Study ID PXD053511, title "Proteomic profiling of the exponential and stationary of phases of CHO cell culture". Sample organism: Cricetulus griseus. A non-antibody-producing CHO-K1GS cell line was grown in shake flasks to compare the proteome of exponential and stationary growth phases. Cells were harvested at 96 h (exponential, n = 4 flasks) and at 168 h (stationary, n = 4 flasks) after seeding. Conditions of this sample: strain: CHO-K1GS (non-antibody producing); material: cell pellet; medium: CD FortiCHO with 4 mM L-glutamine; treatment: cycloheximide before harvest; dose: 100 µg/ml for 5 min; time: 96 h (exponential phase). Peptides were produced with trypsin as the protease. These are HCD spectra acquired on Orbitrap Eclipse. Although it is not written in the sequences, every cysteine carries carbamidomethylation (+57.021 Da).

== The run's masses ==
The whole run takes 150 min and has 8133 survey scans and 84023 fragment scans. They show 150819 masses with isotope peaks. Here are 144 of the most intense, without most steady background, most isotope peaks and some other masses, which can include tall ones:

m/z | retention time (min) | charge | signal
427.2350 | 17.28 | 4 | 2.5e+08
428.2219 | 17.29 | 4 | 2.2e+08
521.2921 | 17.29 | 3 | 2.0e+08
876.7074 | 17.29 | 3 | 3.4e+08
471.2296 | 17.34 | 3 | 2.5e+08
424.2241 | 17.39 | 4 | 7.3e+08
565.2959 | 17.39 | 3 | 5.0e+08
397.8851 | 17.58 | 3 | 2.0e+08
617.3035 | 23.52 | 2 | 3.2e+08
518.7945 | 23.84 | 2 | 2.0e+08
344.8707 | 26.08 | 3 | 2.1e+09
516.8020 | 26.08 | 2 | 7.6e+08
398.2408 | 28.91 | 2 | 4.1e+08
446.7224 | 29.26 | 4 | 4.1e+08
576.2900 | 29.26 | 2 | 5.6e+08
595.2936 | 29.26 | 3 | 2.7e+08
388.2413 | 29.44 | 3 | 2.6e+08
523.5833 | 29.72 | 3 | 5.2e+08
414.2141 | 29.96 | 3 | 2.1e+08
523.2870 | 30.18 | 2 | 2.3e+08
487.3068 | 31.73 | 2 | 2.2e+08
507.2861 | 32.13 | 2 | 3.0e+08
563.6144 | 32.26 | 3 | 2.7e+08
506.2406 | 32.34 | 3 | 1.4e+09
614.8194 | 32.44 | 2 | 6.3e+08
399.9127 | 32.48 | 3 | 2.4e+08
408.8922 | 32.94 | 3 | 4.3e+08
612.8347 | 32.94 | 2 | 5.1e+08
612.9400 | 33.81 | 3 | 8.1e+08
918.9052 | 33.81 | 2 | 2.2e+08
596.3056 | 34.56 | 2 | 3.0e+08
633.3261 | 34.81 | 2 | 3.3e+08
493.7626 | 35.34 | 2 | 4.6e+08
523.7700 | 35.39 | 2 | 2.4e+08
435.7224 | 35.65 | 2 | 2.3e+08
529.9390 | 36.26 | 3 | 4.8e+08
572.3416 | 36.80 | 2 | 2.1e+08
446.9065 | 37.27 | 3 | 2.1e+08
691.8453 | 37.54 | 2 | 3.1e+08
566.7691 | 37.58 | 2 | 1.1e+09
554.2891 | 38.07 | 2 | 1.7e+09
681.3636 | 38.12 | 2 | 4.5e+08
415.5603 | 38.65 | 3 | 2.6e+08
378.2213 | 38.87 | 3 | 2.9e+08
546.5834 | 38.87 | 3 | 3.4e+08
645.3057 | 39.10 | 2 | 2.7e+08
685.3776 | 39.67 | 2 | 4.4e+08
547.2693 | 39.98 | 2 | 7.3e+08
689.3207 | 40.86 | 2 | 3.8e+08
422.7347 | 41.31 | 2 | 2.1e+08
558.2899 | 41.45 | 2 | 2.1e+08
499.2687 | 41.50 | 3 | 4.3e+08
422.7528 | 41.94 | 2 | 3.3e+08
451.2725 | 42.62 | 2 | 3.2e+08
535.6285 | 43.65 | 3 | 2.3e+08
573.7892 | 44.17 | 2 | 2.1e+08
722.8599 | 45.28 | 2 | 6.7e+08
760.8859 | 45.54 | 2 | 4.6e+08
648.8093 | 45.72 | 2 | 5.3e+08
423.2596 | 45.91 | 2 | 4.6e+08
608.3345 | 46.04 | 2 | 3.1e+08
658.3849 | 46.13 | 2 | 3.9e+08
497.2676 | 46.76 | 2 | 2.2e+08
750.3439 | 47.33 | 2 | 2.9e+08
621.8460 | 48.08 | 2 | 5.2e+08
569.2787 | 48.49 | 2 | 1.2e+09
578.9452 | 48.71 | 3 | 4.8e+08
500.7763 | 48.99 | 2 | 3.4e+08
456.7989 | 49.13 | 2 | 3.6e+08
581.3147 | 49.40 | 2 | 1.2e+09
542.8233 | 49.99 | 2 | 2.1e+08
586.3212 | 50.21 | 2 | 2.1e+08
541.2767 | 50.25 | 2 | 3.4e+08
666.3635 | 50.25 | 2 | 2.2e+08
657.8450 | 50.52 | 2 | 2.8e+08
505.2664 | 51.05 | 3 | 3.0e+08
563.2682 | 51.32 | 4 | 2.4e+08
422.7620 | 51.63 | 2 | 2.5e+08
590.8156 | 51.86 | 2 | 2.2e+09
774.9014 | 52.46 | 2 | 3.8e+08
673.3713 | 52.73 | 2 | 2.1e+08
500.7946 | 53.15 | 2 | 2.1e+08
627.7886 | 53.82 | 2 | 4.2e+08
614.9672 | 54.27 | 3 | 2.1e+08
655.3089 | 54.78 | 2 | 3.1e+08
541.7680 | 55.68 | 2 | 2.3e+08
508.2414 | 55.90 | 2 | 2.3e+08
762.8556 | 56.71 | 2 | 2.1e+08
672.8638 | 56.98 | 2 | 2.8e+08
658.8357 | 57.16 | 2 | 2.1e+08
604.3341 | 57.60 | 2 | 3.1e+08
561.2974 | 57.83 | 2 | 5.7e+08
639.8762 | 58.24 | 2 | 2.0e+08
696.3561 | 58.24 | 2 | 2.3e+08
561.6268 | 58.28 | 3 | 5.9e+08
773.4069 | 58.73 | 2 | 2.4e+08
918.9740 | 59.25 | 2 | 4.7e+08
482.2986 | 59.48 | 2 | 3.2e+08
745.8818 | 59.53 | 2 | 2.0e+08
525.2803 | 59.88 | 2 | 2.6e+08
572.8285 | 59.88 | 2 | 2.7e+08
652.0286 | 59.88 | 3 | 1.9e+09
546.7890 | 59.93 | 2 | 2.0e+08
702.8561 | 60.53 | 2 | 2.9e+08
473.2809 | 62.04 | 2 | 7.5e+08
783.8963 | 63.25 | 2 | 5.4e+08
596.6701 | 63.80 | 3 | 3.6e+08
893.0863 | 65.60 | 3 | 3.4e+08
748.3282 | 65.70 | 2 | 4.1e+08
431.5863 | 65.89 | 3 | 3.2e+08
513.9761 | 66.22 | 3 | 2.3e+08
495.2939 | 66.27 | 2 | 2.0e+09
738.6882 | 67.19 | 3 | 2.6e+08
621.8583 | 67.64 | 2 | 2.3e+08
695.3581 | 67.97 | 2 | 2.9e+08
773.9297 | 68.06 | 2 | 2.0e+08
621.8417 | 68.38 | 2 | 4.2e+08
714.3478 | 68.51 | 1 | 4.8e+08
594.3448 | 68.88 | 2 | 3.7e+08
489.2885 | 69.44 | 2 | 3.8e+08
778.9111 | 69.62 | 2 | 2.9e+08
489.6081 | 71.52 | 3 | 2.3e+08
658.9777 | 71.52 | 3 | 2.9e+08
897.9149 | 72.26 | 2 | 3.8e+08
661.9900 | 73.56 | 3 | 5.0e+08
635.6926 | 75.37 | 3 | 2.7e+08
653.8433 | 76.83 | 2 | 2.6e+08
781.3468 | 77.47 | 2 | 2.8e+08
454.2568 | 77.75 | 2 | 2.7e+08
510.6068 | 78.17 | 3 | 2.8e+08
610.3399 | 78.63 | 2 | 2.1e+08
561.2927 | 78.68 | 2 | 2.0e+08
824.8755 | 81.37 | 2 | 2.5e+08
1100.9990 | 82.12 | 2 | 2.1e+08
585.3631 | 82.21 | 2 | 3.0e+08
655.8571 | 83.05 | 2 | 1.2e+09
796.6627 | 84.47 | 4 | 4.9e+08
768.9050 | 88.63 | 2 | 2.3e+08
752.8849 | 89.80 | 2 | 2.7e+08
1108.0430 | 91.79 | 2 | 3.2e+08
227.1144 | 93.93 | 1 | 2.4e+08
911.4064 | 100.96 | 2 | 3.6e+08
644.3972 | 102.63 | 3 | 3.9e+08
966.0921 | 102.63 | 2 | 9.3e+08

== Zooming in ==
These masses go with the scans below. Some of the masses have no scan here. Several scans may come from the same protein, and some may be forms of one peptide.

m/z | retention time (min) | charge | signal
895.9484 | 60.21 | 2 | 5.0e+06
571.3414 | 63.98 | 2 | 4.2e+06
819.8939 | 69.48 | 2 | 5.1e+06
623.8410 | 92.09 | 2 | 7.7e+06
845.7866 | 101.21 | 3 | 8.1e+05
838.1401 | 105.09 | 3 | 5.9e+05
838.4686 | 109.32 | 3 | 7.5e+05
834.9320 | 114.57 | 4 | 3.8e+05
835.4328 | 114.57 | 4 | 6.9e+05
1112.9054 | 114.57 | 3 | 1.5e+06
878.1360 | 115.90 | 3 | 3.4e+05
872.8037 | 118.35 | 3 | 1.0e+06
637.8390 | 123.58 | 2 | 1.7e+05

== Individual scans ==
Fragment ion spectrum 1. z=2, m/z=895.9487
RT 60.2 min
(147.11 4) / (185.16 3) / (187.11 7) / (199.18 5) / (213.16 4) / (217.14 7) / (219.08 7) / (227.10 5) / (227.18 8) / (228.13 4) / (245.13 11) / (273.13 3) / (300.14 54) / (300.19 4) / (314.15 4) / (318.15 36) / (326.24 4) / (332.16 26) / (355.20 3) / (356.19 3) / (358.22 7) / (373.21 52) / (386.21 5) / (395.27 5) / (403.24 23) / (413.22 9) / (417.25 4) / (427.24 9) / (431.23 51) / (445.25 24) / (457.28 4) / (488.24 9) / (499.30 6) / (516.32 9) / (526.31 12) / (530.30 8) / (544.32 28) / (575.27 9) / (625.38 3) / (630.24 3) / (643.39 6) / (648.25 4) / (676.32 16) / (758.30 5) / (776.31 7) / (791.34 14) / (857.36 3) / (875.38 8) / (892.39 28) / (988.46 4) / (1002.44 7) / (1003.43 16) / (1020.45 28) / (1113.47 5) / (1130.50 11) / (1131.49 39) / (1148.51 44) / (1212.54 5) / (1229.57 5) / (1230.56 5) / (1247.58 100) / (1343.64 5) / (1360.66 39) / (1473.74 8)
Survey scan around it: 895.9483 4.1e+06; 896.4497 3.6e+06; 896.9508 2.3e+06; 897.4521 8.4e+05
Interpreted peaks: 1247.58: y11; 300.14: b3-H2O; 373.21: y3; 431.23: b4; 1148.51: y10; 1131.49: y10-NH3; 1360.66: y12; 318.15: b3; 544.32: b5; 1020.45: y9; 892.39: y8; 332.16: SML internal; 445.25: SMLI internal; 403.24: a4; 1003.43: y9-NH3; 676.32: y6; 791.34: y7; 526.31: b5-H2O; 245.13: ML internal; 1130.50: y10-H2O; 413.22: b4-H2O; 488.24: y4; 575.27: y5; 516.32: a5; 1473.74: y13; 227.18: LI internal; 217.14: ML-CO internal; 219.08: SM internal; 187.11: b2; 358.22: MLI internal; 1002.44: y9-H2O; 643.39: b6; 1343.64: y12-NH3; 1230.56: y11-NH3; 227.10: PE internal; 199.18: LI-CO internal; 1229.57: y11-H2O; 147.11: y1; 228.13: VQ internal; 314.15: SML-H2O internal; 326.24: LIV internal; 213.16: IV internal; 457.28: MLIV internal; 185.16: IV-CO internal; 355.20: y3-H2O; 356.19: VQQ internal; 625.38: b6-H2O
Shortlist:
* VSMLIVQQTDTSDPEK 0.99
Protein: Ran GTPase-activating protein 1 (Rangap1, A0A9J7FLS2)

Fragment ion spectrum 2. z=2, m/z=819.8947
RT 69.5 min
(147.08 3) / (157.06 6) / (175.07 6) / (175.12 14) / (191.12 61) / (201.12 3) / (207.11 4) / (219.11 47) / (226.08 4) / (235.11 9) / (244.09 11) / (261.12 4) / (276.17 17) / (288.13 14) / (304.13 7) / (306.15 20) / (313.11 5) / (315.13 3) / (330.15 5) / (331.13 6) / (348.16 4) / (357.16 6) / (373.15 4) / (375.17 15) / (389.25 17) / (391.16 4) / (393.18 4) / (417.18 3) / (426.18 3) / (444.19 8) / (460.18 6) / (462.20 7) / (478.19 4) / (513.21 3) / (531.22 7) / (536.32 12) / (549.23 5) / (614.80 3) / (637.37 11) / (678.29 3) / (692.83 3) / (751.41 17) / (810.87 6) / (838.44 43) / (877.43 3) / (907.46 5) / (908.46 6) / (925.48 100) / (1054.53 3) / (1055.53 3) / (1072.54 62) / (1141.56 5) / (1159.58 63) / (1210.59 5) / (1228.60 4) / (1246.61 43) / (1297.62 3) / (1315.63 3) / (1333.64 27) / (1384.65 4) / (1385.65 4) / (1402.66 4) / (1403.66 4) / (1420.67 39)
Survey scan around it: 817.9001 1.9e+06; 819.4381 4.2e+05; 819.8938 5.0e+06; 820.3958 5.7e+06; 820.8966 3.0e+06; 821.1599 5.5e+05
Interpreted peaks: 925.48: y8; 1159.58: y10; 1072.54: y9; 191.12: a2; 219.11: b2; 1246.61: y11; 838.44: y7; 1420.67: y13; 1333.64: y12; 306.15: b3; 276.17: y2; 751.41: y6; 389.25: y3; 375.17: b4-H2O; 288.13: b3-H2O; 175.12: y1; 536.32: y4; 637.37: y5; 235.11: FS internal; 462.20: b5-H2O; 908.46: y8-NH3; 175.07: SS internal; 157.06: SS-H2O internal; 549.23: b6-H2O; 1141.56: y10-H2O; 907.46: y8-H2O; 207.11: FS-CO internal; 393.18: b4; 1403.66: y13-NH3; 1228.60: y11-H2O; 1402.66: y13-H2O; 1055.53: y9-NH3; 1054.53: y9-H2O; 147.08: SS-CO internal; 1315.63: y12-H2O; 614.80: y11-H2O++
Shortlist:
* AFSSSSFSSNTFLTR 0.99
Protein: Ran GTPase-activating protein 1 (Rangap1, A0A9J7FLS2)

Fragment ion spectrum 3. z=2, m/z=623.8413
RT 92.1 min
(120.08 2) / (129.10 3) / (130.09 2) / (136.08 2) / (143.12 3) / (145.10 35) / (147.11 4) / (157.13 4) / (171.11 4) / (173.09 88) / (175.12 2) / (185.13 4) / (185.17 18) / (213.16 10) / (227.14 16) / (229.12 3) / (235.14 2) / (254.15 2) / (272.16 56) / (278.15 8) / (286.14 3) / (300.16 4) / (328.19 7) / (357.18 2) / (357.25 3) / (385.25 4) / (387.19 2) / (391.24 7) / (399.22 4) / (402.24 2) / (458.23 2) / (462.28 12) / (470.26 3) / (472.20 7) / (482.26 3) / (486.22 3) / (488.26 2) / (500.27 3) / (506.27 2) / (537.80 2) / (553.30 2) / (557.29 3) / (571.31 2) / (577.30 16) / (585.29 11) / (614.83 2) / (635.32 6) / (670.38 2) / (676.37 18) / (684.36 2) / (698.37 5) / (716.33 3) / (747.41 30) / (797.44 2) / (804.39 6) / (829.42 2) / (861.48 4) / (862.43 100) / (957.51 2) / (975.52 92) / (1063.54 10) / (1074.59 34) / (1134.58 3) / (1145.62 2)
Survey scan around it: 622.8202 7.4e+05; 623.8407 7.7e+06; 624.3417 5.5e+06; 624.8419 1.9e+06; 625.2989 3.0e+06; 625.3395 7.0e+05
Interpreted peaks: 862.43: y8; 975.52: y9; 173.09: b2; 272.16: b3; 145.10: a2; 1074.59: y10; 747.41: y7; 676.37: y6; 185.17: VL-CO internal; 577.30: y5; 462.28: y4; 213.16: VL internal; 278.15: y2; 328.19: VLD internal; 391.24: y3; 399.22: AVLD internal; 300.16: LDA internal; 185.13: AL internal; 147.11: y1; 157.13: AL-CO internal; 385.25: b4; 171.11: AV internal; 500.27: b5; 143.12: AV-CO internal; 229.12: LD internal; 286.14: DAV internal; 357.25: a4; 482.26: b5-H2O; 129.10: y1-H2O; 488.26: y9++; 357.18: AVDA internal; 1145.62: y11; 614.83: p-H2O++; 254.15: b3-H2O; 571.31: b6; 957.51: y9-H2O; 537.80: y10++; 130.09: y1-NH3; 553.30: b6-H2O; 670.38: b7
Shortlist:
* TAVLDAVDALMK 0.99
Protein: Ran GTPase-activating protein 1 (Rangap1, A0A9J7FLS2)

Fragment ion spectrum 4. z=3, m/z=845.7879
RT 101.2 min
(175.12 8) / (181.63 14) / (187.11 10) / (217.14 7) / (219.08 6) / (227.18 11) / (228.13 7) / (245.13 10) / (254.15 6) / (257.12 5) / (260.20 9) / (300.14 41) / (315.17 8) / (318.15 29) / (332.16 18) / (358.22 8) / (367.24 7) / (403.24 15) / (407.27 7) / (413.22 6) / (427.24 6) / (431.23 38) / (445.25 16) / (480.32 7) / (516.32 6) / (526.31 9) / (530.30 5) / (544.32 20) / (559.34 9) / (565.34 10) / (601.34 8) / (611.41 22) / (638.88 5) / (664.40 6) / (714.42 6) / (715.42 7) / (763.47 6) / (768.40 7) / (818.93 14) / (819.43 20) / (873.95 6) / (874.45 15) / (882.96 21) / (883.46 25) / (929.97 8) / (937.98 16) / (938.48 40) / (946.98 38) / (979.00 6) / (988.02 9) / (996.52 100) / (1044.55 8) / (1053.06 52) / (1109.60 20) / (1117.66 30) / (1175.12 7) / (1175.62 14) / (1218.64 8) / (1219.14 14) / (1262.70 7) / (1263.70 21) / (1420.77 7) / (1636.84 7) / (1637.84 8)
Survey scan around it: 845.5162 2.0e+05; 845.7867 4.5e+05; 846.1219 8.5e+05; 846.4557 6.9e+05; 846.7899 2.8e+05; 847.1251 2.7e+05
Against scan 1, the neutral mass is about 744.46 Da heavier. The peaks in common include that scan's b2, b3, b4 and b5. Moved by the same mass: scan 1's y3 to 1117.66 (y10 here), y6 to 1420.77 (y13 here), y8 to 1636.84 (y15 here).
Interpreted peaks: 996.52: y18++; 1053.06: y19++; 300.14: b3-H2O; 938.48: y17-NH3++; 946.98: y17++; 431.23: b4; 1117.66: y10; 318.15: b3; 883.46: y16++ M+1; 882.96: y16++; 1109.60: y20++; 819.43: y15++ M+1; 544.32: b5; 332.16: SML internal; 445.25: SMLI internal; 937.98: y17-H2O++; 874.45: y16-NH3++; 403.24: a4; 818.93: y15++; 1175.62: y21++ M+1; 1219.14: y22++ M+1; 227.18: LI internal; 187.11: b2; 245.13: ML internal; 565.34: y5; 260.20: y2; 559.34: y10++; 526.31: b5-H2O; 1218.64: y22++; 1044.55: y19-NH3++; 1637.84: y15 M+1; 358.22: MLI internal; 768.40: y14++; 217.14: ML-CO internal; 1175.12: y21++; 1420.77: y13; 407.27: y3; 228.13: VQ internal; 1636.84: y15; 664.40: y6; 873.95: y16-H2O++; 763.47: y7; 516.32: a5; 219.08: SM internal; 413.22: b4-H2O; 257.12: QQ internal
Shortlist:
* VSMLIVQQTDTSDPEKVVSAFLK 0.99
Protein: Ran GTPase-activating protein 1 (Rangap1, A0A9J7FLS2)

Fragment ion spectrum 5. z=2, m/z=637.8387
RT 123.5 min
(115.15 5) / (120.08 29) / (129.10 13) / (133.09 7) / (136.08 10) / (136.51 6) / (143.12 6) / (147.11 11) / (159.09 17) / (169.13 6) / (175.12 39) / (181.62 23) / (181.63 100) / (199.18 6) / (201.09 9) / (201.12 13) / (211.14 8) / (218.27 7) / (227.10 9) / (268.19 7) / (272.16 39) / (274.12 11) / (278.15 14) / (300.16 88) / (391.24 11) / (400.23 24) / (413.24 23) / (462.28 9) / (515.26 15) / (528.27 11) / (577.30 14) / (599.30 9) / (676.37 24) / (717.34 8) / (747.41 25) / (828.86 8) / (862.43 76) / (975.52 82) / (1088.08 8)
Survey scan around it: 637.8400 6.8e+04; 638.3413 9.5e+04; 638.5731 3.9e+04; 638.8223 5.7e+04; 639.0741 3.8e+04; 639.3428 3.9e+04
Relative to scan 3, the neutral mass is about 27.99 Da heavier. The peaks in common include that scan's y2, y3, y4, y5, y6, y7, y8 and y9. Moved by the same mass: scan 3's b2 to 201.09, b3 to 300.16, b4 to 413.24, b5 to 528.27, b6 to 599.30.
Interpreted peaks: 300.16: b3; 975.52: y9; 862.43: y8; 272.16: a3; 747.41: y7; 676.37: y6; 413.24: b4; 577.30: y5; 278.15: y2; 129.10: y1-H2O; 147.11: y1; 391.24: y3; 528.27: b5; 599.30: b6; 462.28: y4; 201.09: b2
Shortlist:
* [Formyl]-TAVLDAVDALMK 0.80
* T[Formyl]AVLDAVDALMK 0.05
Same sequence; the site is what is uncertain.
Protein: Ran GTPase-activating protein 1 (Rangap1, A0A9J7FLS2)

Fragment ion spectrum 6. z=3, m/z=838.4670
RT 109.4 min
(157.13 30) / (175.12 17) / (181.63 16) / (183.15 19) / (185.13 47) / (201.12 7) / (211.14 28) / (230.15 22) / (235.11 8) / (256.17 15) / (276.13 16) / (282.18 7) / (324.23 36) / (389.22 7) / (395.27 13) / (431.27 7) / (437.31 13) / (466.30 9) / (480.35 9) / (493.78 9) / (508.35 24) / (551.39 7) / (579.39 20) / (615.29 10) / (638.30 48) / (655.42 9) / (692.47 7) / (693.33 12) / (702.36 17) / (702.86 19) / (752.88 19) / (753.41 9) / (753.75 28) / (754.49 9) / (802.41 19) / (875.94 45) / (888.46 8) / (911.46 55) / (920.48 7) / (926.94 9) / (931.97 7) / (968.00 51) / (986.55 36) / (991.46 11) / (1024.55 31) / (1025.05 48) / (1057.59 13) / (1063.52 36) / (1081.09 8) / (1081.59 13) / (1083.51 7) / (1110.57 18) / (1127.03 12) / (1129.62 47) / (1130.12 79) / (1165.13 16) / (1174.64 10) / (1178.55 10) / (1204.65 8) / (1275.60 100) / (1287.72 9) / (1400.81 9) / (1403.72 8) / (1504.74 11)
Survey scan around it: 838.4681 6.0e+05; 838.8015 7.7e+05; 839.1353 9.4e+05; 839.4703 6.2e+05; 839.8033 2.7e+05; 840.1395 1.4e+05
Interpreted peaks: 1275.60: y12; 1130.12: y21++ M+1; 911.46: y17++; 968.00: y18++; 1025.05: y19++ M+1; 638.30: y12++; 185.13: b2; 1129.62: y21++; 875.94: y16++; 1063.52: y10; 324.23: PLL internal; 1024.55: y19++; 157.13: a2; 211.14: PL internal; 508.35: PLLLA internal; 230.15: TK internal; 579.39: b6; 702.86: y13++ M+1; 752.88: y14++; 802.41: y15++; 183.15: PL-CO internal; 702.36: y13++; 175.12: y1; 1165.13: y22++; 256.17: b3; 395.27: LAPL internal; 1081.59: y20++ M+1; 437.31: PLLL internal; 693.33: y6; 1504.74: y14; 1178.55: y11; 655.42: PLLLAF internal; 753.41: y21+++; 466.30: b5; 1081.09: y20++; 282.18: LAP internal; 201.12: VT internal; 431.27: LAFV internal; 692.47: b7; 551.39: a6
Shortlist:
* ALAPLLLAFVTKPN[Deamidated]GALESCSLAR 0.99
Protein: Ran GTPase-activating protein 1 (Rangap1, A0A9J7FLS2)

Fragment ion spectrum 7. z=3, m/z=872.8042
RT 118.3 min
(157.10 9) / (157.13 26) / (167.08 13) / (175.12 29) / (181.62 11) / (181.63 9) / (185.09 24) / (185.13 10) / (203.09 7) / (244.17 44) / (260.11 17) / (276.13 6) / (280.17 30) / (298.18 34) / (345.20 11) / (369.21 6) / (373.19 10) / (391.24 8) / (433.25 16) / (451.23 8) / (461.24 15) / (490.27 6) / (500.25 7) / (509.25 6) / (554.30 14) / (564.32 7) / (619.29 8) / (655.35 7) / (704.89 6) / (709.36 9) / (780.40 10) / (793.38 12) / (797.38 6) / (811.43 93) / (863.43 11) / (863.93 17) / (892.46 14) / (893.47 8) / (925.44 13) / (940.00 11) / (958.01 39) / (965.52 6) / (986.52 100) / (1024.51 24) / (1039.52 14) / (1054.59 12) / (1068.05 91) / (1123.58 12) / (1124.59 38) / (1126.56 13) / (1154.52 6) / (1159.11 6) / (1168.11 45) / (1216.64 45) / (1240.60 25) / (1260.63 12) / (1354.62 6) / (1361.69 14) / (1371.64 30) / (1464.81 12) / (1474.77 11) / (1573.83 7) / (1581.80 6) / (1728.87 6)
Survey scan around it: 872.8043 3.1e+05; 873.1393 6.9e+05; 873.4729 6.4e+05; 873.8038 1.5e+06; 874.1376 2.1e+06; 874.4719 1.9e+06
Interpreted peaks: 986.52: y17++; 811.43: y21+++; 1068.05: y18++; 1216.64: y21++; 1168.11: y20++; 244.17: y2; 958.01: y16++; 1124.59: y19++; 298.18: IPS internal; 280.17: IPS-H2O internal; 157.13: a2; 185.09: PS internal; 1024.51: y8; 461.24: PSLY internal; 554.30: y4; 1361.69: y11; 925.44: y7; 167.08: PS-H2O internal; 1260.63: y10; 1123.58: y9; 1474.77: y12; 185.13: b2; 157.10: PS-CO internal; 391.24: y3; 1573.83: y13; 797.38: y6; 1159.11: y20-H2O++; 369.21: b4
Shortlist:
* AIPSLYGPLMVLTHVVQQDYFPK 0.99
Protein: Ran GTPase-activating protein 1 (Rangap1, A0A9J7FLS2)

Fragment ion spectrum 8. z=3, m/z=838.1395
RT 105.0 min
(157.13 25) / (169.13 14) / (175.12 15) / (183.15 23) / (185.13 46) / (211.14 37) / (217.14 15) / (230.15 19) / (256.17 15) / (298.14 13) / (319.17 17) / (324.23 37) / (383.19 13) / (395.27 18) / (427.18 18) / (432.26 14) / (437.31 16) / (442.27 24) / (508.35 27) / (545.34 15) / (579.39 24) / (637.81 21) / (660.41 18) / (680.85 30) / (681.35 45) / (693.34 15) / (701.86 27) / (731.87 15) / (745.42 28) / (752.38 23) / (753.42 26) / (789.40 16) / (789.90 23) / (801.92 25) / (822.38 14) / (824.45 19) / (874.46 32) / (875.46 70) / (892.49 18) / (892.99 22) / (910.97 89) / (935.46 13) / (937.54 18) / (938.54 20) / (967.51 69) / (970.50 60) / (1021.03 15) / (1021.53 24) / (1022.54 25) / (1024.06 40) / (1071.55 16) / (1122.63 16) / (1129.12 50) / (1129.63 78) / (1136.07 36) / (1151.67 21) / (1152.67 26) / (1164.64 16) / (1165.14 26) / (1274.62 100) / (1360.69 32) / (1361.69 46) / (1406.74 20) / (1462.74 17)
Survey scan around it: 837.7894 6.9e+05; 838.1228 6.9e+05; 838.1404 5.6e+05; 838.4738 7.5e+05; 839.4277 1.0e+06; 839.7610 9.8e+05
Against scan 6, the neutral mass is about 0.98 Da lighter. Recurring here: scan 6's b2, b3, b6, y1 and y6. Moved by the same mass, divided by the ion's charge: that scan's y12 to 1274.62, y12++ to 637.81, y13++ to 701.86, y14++ to 752.38, y15++ to 801.92.
Interpreted peaks: 1274.62: y12; 910.97: y17++; 1129.63: y21++ M+1; 875.46: y16++; 967.51: y18++; 1129.12: y21++; 185.13: b2; 1024.06: y19++; 324.23: PLL internal; 701.86: y13++; 508.35: PLLLA internal; 1165.14: y22++ M+1; 801.92: y15++; 157.13: a2; 579.39: b6; 752.38: y14++; 637.81: y12++; 395.27: LAPL internal; 437.31: PLLL internal; 1164.64: y22++; 175.12: y1; 256.17: b3; 693.34: y6; 822.38: y7; 935.46: y8
Shortlist:
* ALAPLLLAFVTKPNGALESCSLAR 0.99
Protein: Ran GTPase-activating protein 1 (Rangap1, A0A9J7FLS2)
Another precursor seems to contribute: DKVVPVADIITPNQFEAELLSGR/3 at m/z 837.79, with 319.17: y3; 432.26: y4; 442.27: b4; 545.34: y5; 745.42: y7; 824.45: b8; 874.46: y8; 937.54: b9; 1021.53: y9; 1151.67: b11; 1360.69: y12

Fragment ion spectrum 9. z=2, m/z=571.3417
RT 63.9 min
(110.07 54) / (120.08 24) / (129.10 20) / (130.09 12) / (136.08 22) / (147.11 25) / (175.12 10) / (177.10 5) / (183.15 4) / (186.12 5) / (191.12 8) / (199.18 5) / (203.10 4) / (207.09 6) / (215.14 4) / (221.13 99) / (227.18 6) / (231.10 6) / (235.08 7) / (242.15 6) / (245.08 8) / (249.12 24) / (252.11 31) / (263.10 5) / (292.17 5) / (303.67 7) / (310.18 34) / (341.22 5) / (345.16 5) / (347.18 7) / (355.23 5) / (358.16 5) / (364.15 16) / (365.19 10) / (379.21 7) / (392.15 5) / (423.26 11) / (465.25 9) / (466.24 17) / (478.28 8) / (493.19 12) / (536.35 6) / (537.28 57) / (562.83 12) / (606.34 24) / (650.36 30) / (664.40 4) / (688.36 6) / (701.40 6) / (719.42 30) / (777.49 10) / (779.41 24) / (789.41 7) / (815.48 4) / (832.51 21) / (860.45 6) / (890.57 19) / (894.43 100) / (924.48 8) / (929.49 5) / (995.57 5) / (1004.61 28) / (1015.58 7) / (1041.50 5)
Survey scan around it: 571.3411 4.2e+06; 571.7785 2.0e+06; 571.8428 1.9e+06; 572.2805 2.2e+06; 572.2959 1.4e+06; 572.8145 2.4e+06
Interpreted peaks: 110.07: H immonium; 310.18: y2; 252.11: b2; 719.42: b6; 1004.61: y8; 147.11: y1; 606.34: b5; 136.08: Y immonium; 832.51: b7; 129.10: y1-H2O; 890.57: y7; 130.09: y1-NH3; 562.83: p-NH3++; 423.26: y3; 365.19: b3; 777.49: y6; 478.28: b4; 303.67: b5++; 347.18: b3-H2O; 235.08: b2-NH3; 536.35: y4; 355.23: LLQ internal; 341.22: NLL internal; 292.17: y2-H2O; 995.57: b8; 664.40: y5; 815.48: b7-NH3
Shortlist:
* HNLLQILYK 0.99
Protein: Ran GTPase-activating protein 1 (Rangap1, A0A9J7FLS2)
Another precursor seems to contribute: TFDEIASGFR/2 at m/z 571.78, with 175.12: y1; 249.12: b2; 364.15: b3; 379.21: y3; 466.24: y4; 493.19: b4; 537.28: y5; 650.36: y6; 779.41: y7; 894.43: y8; 1041.50: y9

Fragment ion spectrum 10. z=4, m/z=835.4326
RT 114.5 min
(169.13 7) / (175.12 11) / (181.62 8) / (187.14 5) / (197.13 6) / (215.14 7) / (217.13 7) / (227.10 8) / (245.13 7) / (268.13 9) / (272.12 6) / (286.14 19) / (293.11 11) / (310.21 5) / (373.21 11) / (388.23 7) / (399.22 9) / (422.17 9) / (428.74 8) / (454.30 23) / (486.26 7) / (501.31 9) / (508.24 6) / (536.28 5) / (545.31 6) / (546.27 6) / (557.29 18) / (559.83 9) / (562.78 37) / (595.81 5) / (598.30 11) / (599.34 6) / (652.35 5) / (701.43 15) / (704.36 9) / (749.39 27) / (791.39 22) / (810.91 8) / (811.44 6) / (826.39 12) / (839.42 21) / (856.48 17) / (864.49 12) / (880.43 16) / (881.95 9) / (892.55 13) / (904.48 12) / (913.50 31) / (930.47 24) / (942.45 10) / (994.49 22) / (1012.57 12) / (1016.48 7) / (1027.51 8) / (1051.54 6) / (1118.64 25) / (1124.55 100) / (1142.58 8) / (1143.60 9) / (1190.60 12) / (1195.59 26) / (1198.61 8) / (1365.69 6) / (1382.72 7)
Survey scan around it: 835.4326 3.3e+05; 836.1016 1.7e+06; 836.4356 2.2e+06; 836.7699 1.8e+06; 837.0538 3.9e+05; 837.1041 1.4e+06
Interpreted peaks: 930.47: y17++; 791.39: y7; 994.49: b10; 557.29: y5; 904.48: y8; 826.39: b8; 1190.60: b12; 373.21: y3; 881.95: y16++; 704.36: y6; 1198.61: y23-H2O++; 508.24: PPPTD internal; 272.12: SSP internal; 1051.54: y9; 310.21: PVL internal
Shortlist:
* ILDPNSGEPAPVLSSPPPTDLSTFLSFPSPEK selected as M+2 0.90
Protein: Ran GTPase-activating protein 1 (Rangap1, A0A9J7FLS2)

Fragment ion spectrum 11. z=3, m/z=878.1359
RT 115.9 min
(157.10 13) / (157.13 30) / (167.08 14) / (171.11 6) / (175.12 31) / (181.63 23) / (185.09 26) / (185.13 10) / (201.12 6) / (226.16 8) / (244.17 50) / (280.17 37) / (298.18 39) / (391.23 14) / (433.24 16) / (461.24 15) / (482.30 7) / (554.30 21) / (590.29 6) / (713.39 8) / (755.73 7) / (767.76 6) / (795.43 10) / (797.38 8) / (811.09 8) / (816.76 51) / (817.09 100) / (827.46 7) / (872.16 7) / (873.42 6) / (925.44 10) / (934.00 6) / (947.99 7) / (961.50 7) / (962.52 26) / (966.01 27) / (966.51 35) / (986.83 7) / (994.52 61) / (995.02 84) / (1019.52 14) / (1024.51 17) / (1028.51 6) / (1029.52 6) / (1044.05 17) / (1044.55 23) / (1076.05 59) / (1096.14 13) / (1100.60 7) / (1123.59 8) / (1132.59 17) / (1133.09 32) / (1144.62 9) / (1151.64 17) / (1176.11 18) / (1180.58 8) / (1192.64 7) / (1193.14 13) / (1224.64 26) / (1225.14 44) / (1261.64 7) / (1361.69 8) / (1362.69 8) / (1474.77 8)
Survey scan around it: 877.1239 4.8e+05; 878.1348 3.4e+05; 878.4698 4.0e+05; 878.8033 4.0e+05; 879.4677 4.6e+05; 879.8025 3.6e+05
Against scan 7, this peptide measures about 16.00 Da heavier. Recurring here: scan 7's y3, y4, y6, y7, y8, y9, y11 and y12. Shifted by that mass, divided by the ion's charge: scan 7's y16++ to 966.01, y17++ to 994.52, y18++ to 1076.05, y19++ to 1132.59, y20++ to 1176.11.
Interpreted peaks: 817.09: y21+++ M+1; 995.02: y17++ M+1; 994.52: y17++; 1076.05: y18++; 816.76: y21+++; 244.17: y2; 1225.14: y21++ M+1; 298.18: IPS internal; 280.17: IPS-H2O internal; 966.51: y16++ M+1; 1133.09: y19++ M+1; 157.13: a2; 966.01: y16++; 1224.64: y21++; 962.52: y17-CH4SO++; 1044.55: y18-CH4SO++ M+1; 554.30: y4; 1176.11: y20++; 1024.51: y8; 1132.59: y19++; 1044.05: y18-CH4SO++; 461.24: PSLY internal; 391.23: y3; 1193.14: y21-CH4SO++ M+1; 185.13: b2; 925.44: y7; 1362.69: y11 M+1; 797.38: y6; 226.16: y2-H2O; 1123.59: y9; 1474.77: y12; 1361.69: y11; 1192.64: y21-CH4SO++; 482.30: b5
Shortlist:
* AIPSLYGPLM[Oxidation]VLTHVVQQDYFPK 0.99
Protein: Ran GTPase-activating protein 1 (Rangap1, A0A9J7FLS2)

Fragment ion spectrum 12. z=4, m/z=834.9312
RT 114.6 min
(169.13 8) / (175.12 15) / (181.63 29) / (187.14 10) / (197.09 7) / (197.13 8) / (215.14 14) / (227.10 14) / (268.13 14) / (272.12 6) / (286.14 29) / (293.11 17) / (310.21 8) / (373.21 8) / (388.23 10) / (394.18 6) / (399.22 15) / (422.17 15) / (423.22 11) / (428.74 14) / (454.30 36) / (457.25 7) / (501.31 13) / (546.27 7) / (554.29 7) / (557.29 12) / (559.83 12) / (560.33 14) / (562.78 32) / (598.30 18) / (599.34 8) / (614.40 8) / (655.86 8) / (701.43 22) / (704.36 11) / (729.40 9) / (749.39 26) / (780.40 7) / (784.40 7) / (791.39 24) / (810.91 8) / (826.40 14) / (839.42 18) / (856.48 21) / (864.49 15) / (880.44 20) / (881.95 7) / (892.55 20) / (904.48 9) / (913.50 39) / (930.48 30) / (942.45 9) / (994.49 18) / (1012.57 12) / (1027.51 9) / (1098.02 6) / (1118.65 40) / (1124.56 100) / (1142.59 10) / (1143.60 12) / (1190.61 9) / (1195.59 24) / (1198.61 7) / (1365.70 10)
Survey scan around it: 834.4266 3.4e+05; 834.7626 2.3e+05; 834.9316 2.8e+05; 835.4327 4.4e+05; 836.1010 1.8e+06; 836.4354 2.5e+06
Interpreted peaks: 930.48: y17++; 791.39: y7; 994.49: b10; 826.40: b8; 557.29: y5; 704.36: y6; 904.48: y8; 1190.61: b12; 373.21: y3; 881.95: y16++; 1198.61: y23-H2O++
Shortlist:
* ILDPNSGEPAPVLSSPPPTDLSTFLSFPSPEK 0.90
Protein: Ran GTPase-activating protein 1 (Rangap1, A0A9J7FLS2)

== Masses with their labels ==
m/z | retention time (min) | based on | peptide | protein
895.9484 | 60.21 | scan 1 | VSMLIVQQTDTSDPEK | Rangap1
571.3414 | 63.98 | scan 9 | HNLLQILYK | Rangap1
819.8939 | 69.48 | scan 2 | AFSSSSFSSNTFLTR | Rangap1
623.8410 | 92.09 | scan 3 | TAVLDAVDALMK | Rangap1
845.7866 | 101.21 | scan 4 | VSMLIVQQTDTSDPEKVVSAFLK | Rangap1
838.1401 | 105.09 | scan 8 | ALAPLLLAFVTKPNGALESCSLAR | Rangap1
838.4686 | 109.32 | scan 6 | ALAPLLLAFVTKPN[Deamidated]GALESCSLAR | Rangap1
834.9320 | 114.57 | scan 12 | ILDPNSGEPAPVLSSPPPTDLSTFLSFPSPEK | Rangap1
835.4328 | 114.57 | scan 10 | ILDPNSGEPAPVLSSPPPTDLSTFLSFPSPEK selected as M+2 | Rangap1
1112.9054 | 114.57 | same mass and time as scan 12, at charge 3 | ILDPNSGEPAPVLSSPPPTDLSTFLSFPSPEK | Rangap1
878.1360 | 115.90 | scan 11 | AIPSLYGPLM[Oxidation]VLTHVVQQDYFPK | Rangap1
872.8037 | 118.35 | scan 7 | AIPSLYGPLMVLTHVVQQDYFPK | Rangap1
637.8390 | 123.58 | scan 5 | [Formyl]-TAVLDAVDALMK (site uncertain) | Rangap1

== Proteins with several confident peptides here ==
- Scans 1, 2, 3, 4, 5, 6, 7, 8, 9, 10, 11 and 12: 8 peptides of Ran GTPase-activating protein 1 (Rangap1, A0A9J7FLS2). These scans cover residues 413-444, 452-474, 487-498, 500-514 and 530-585 of its 586 residues.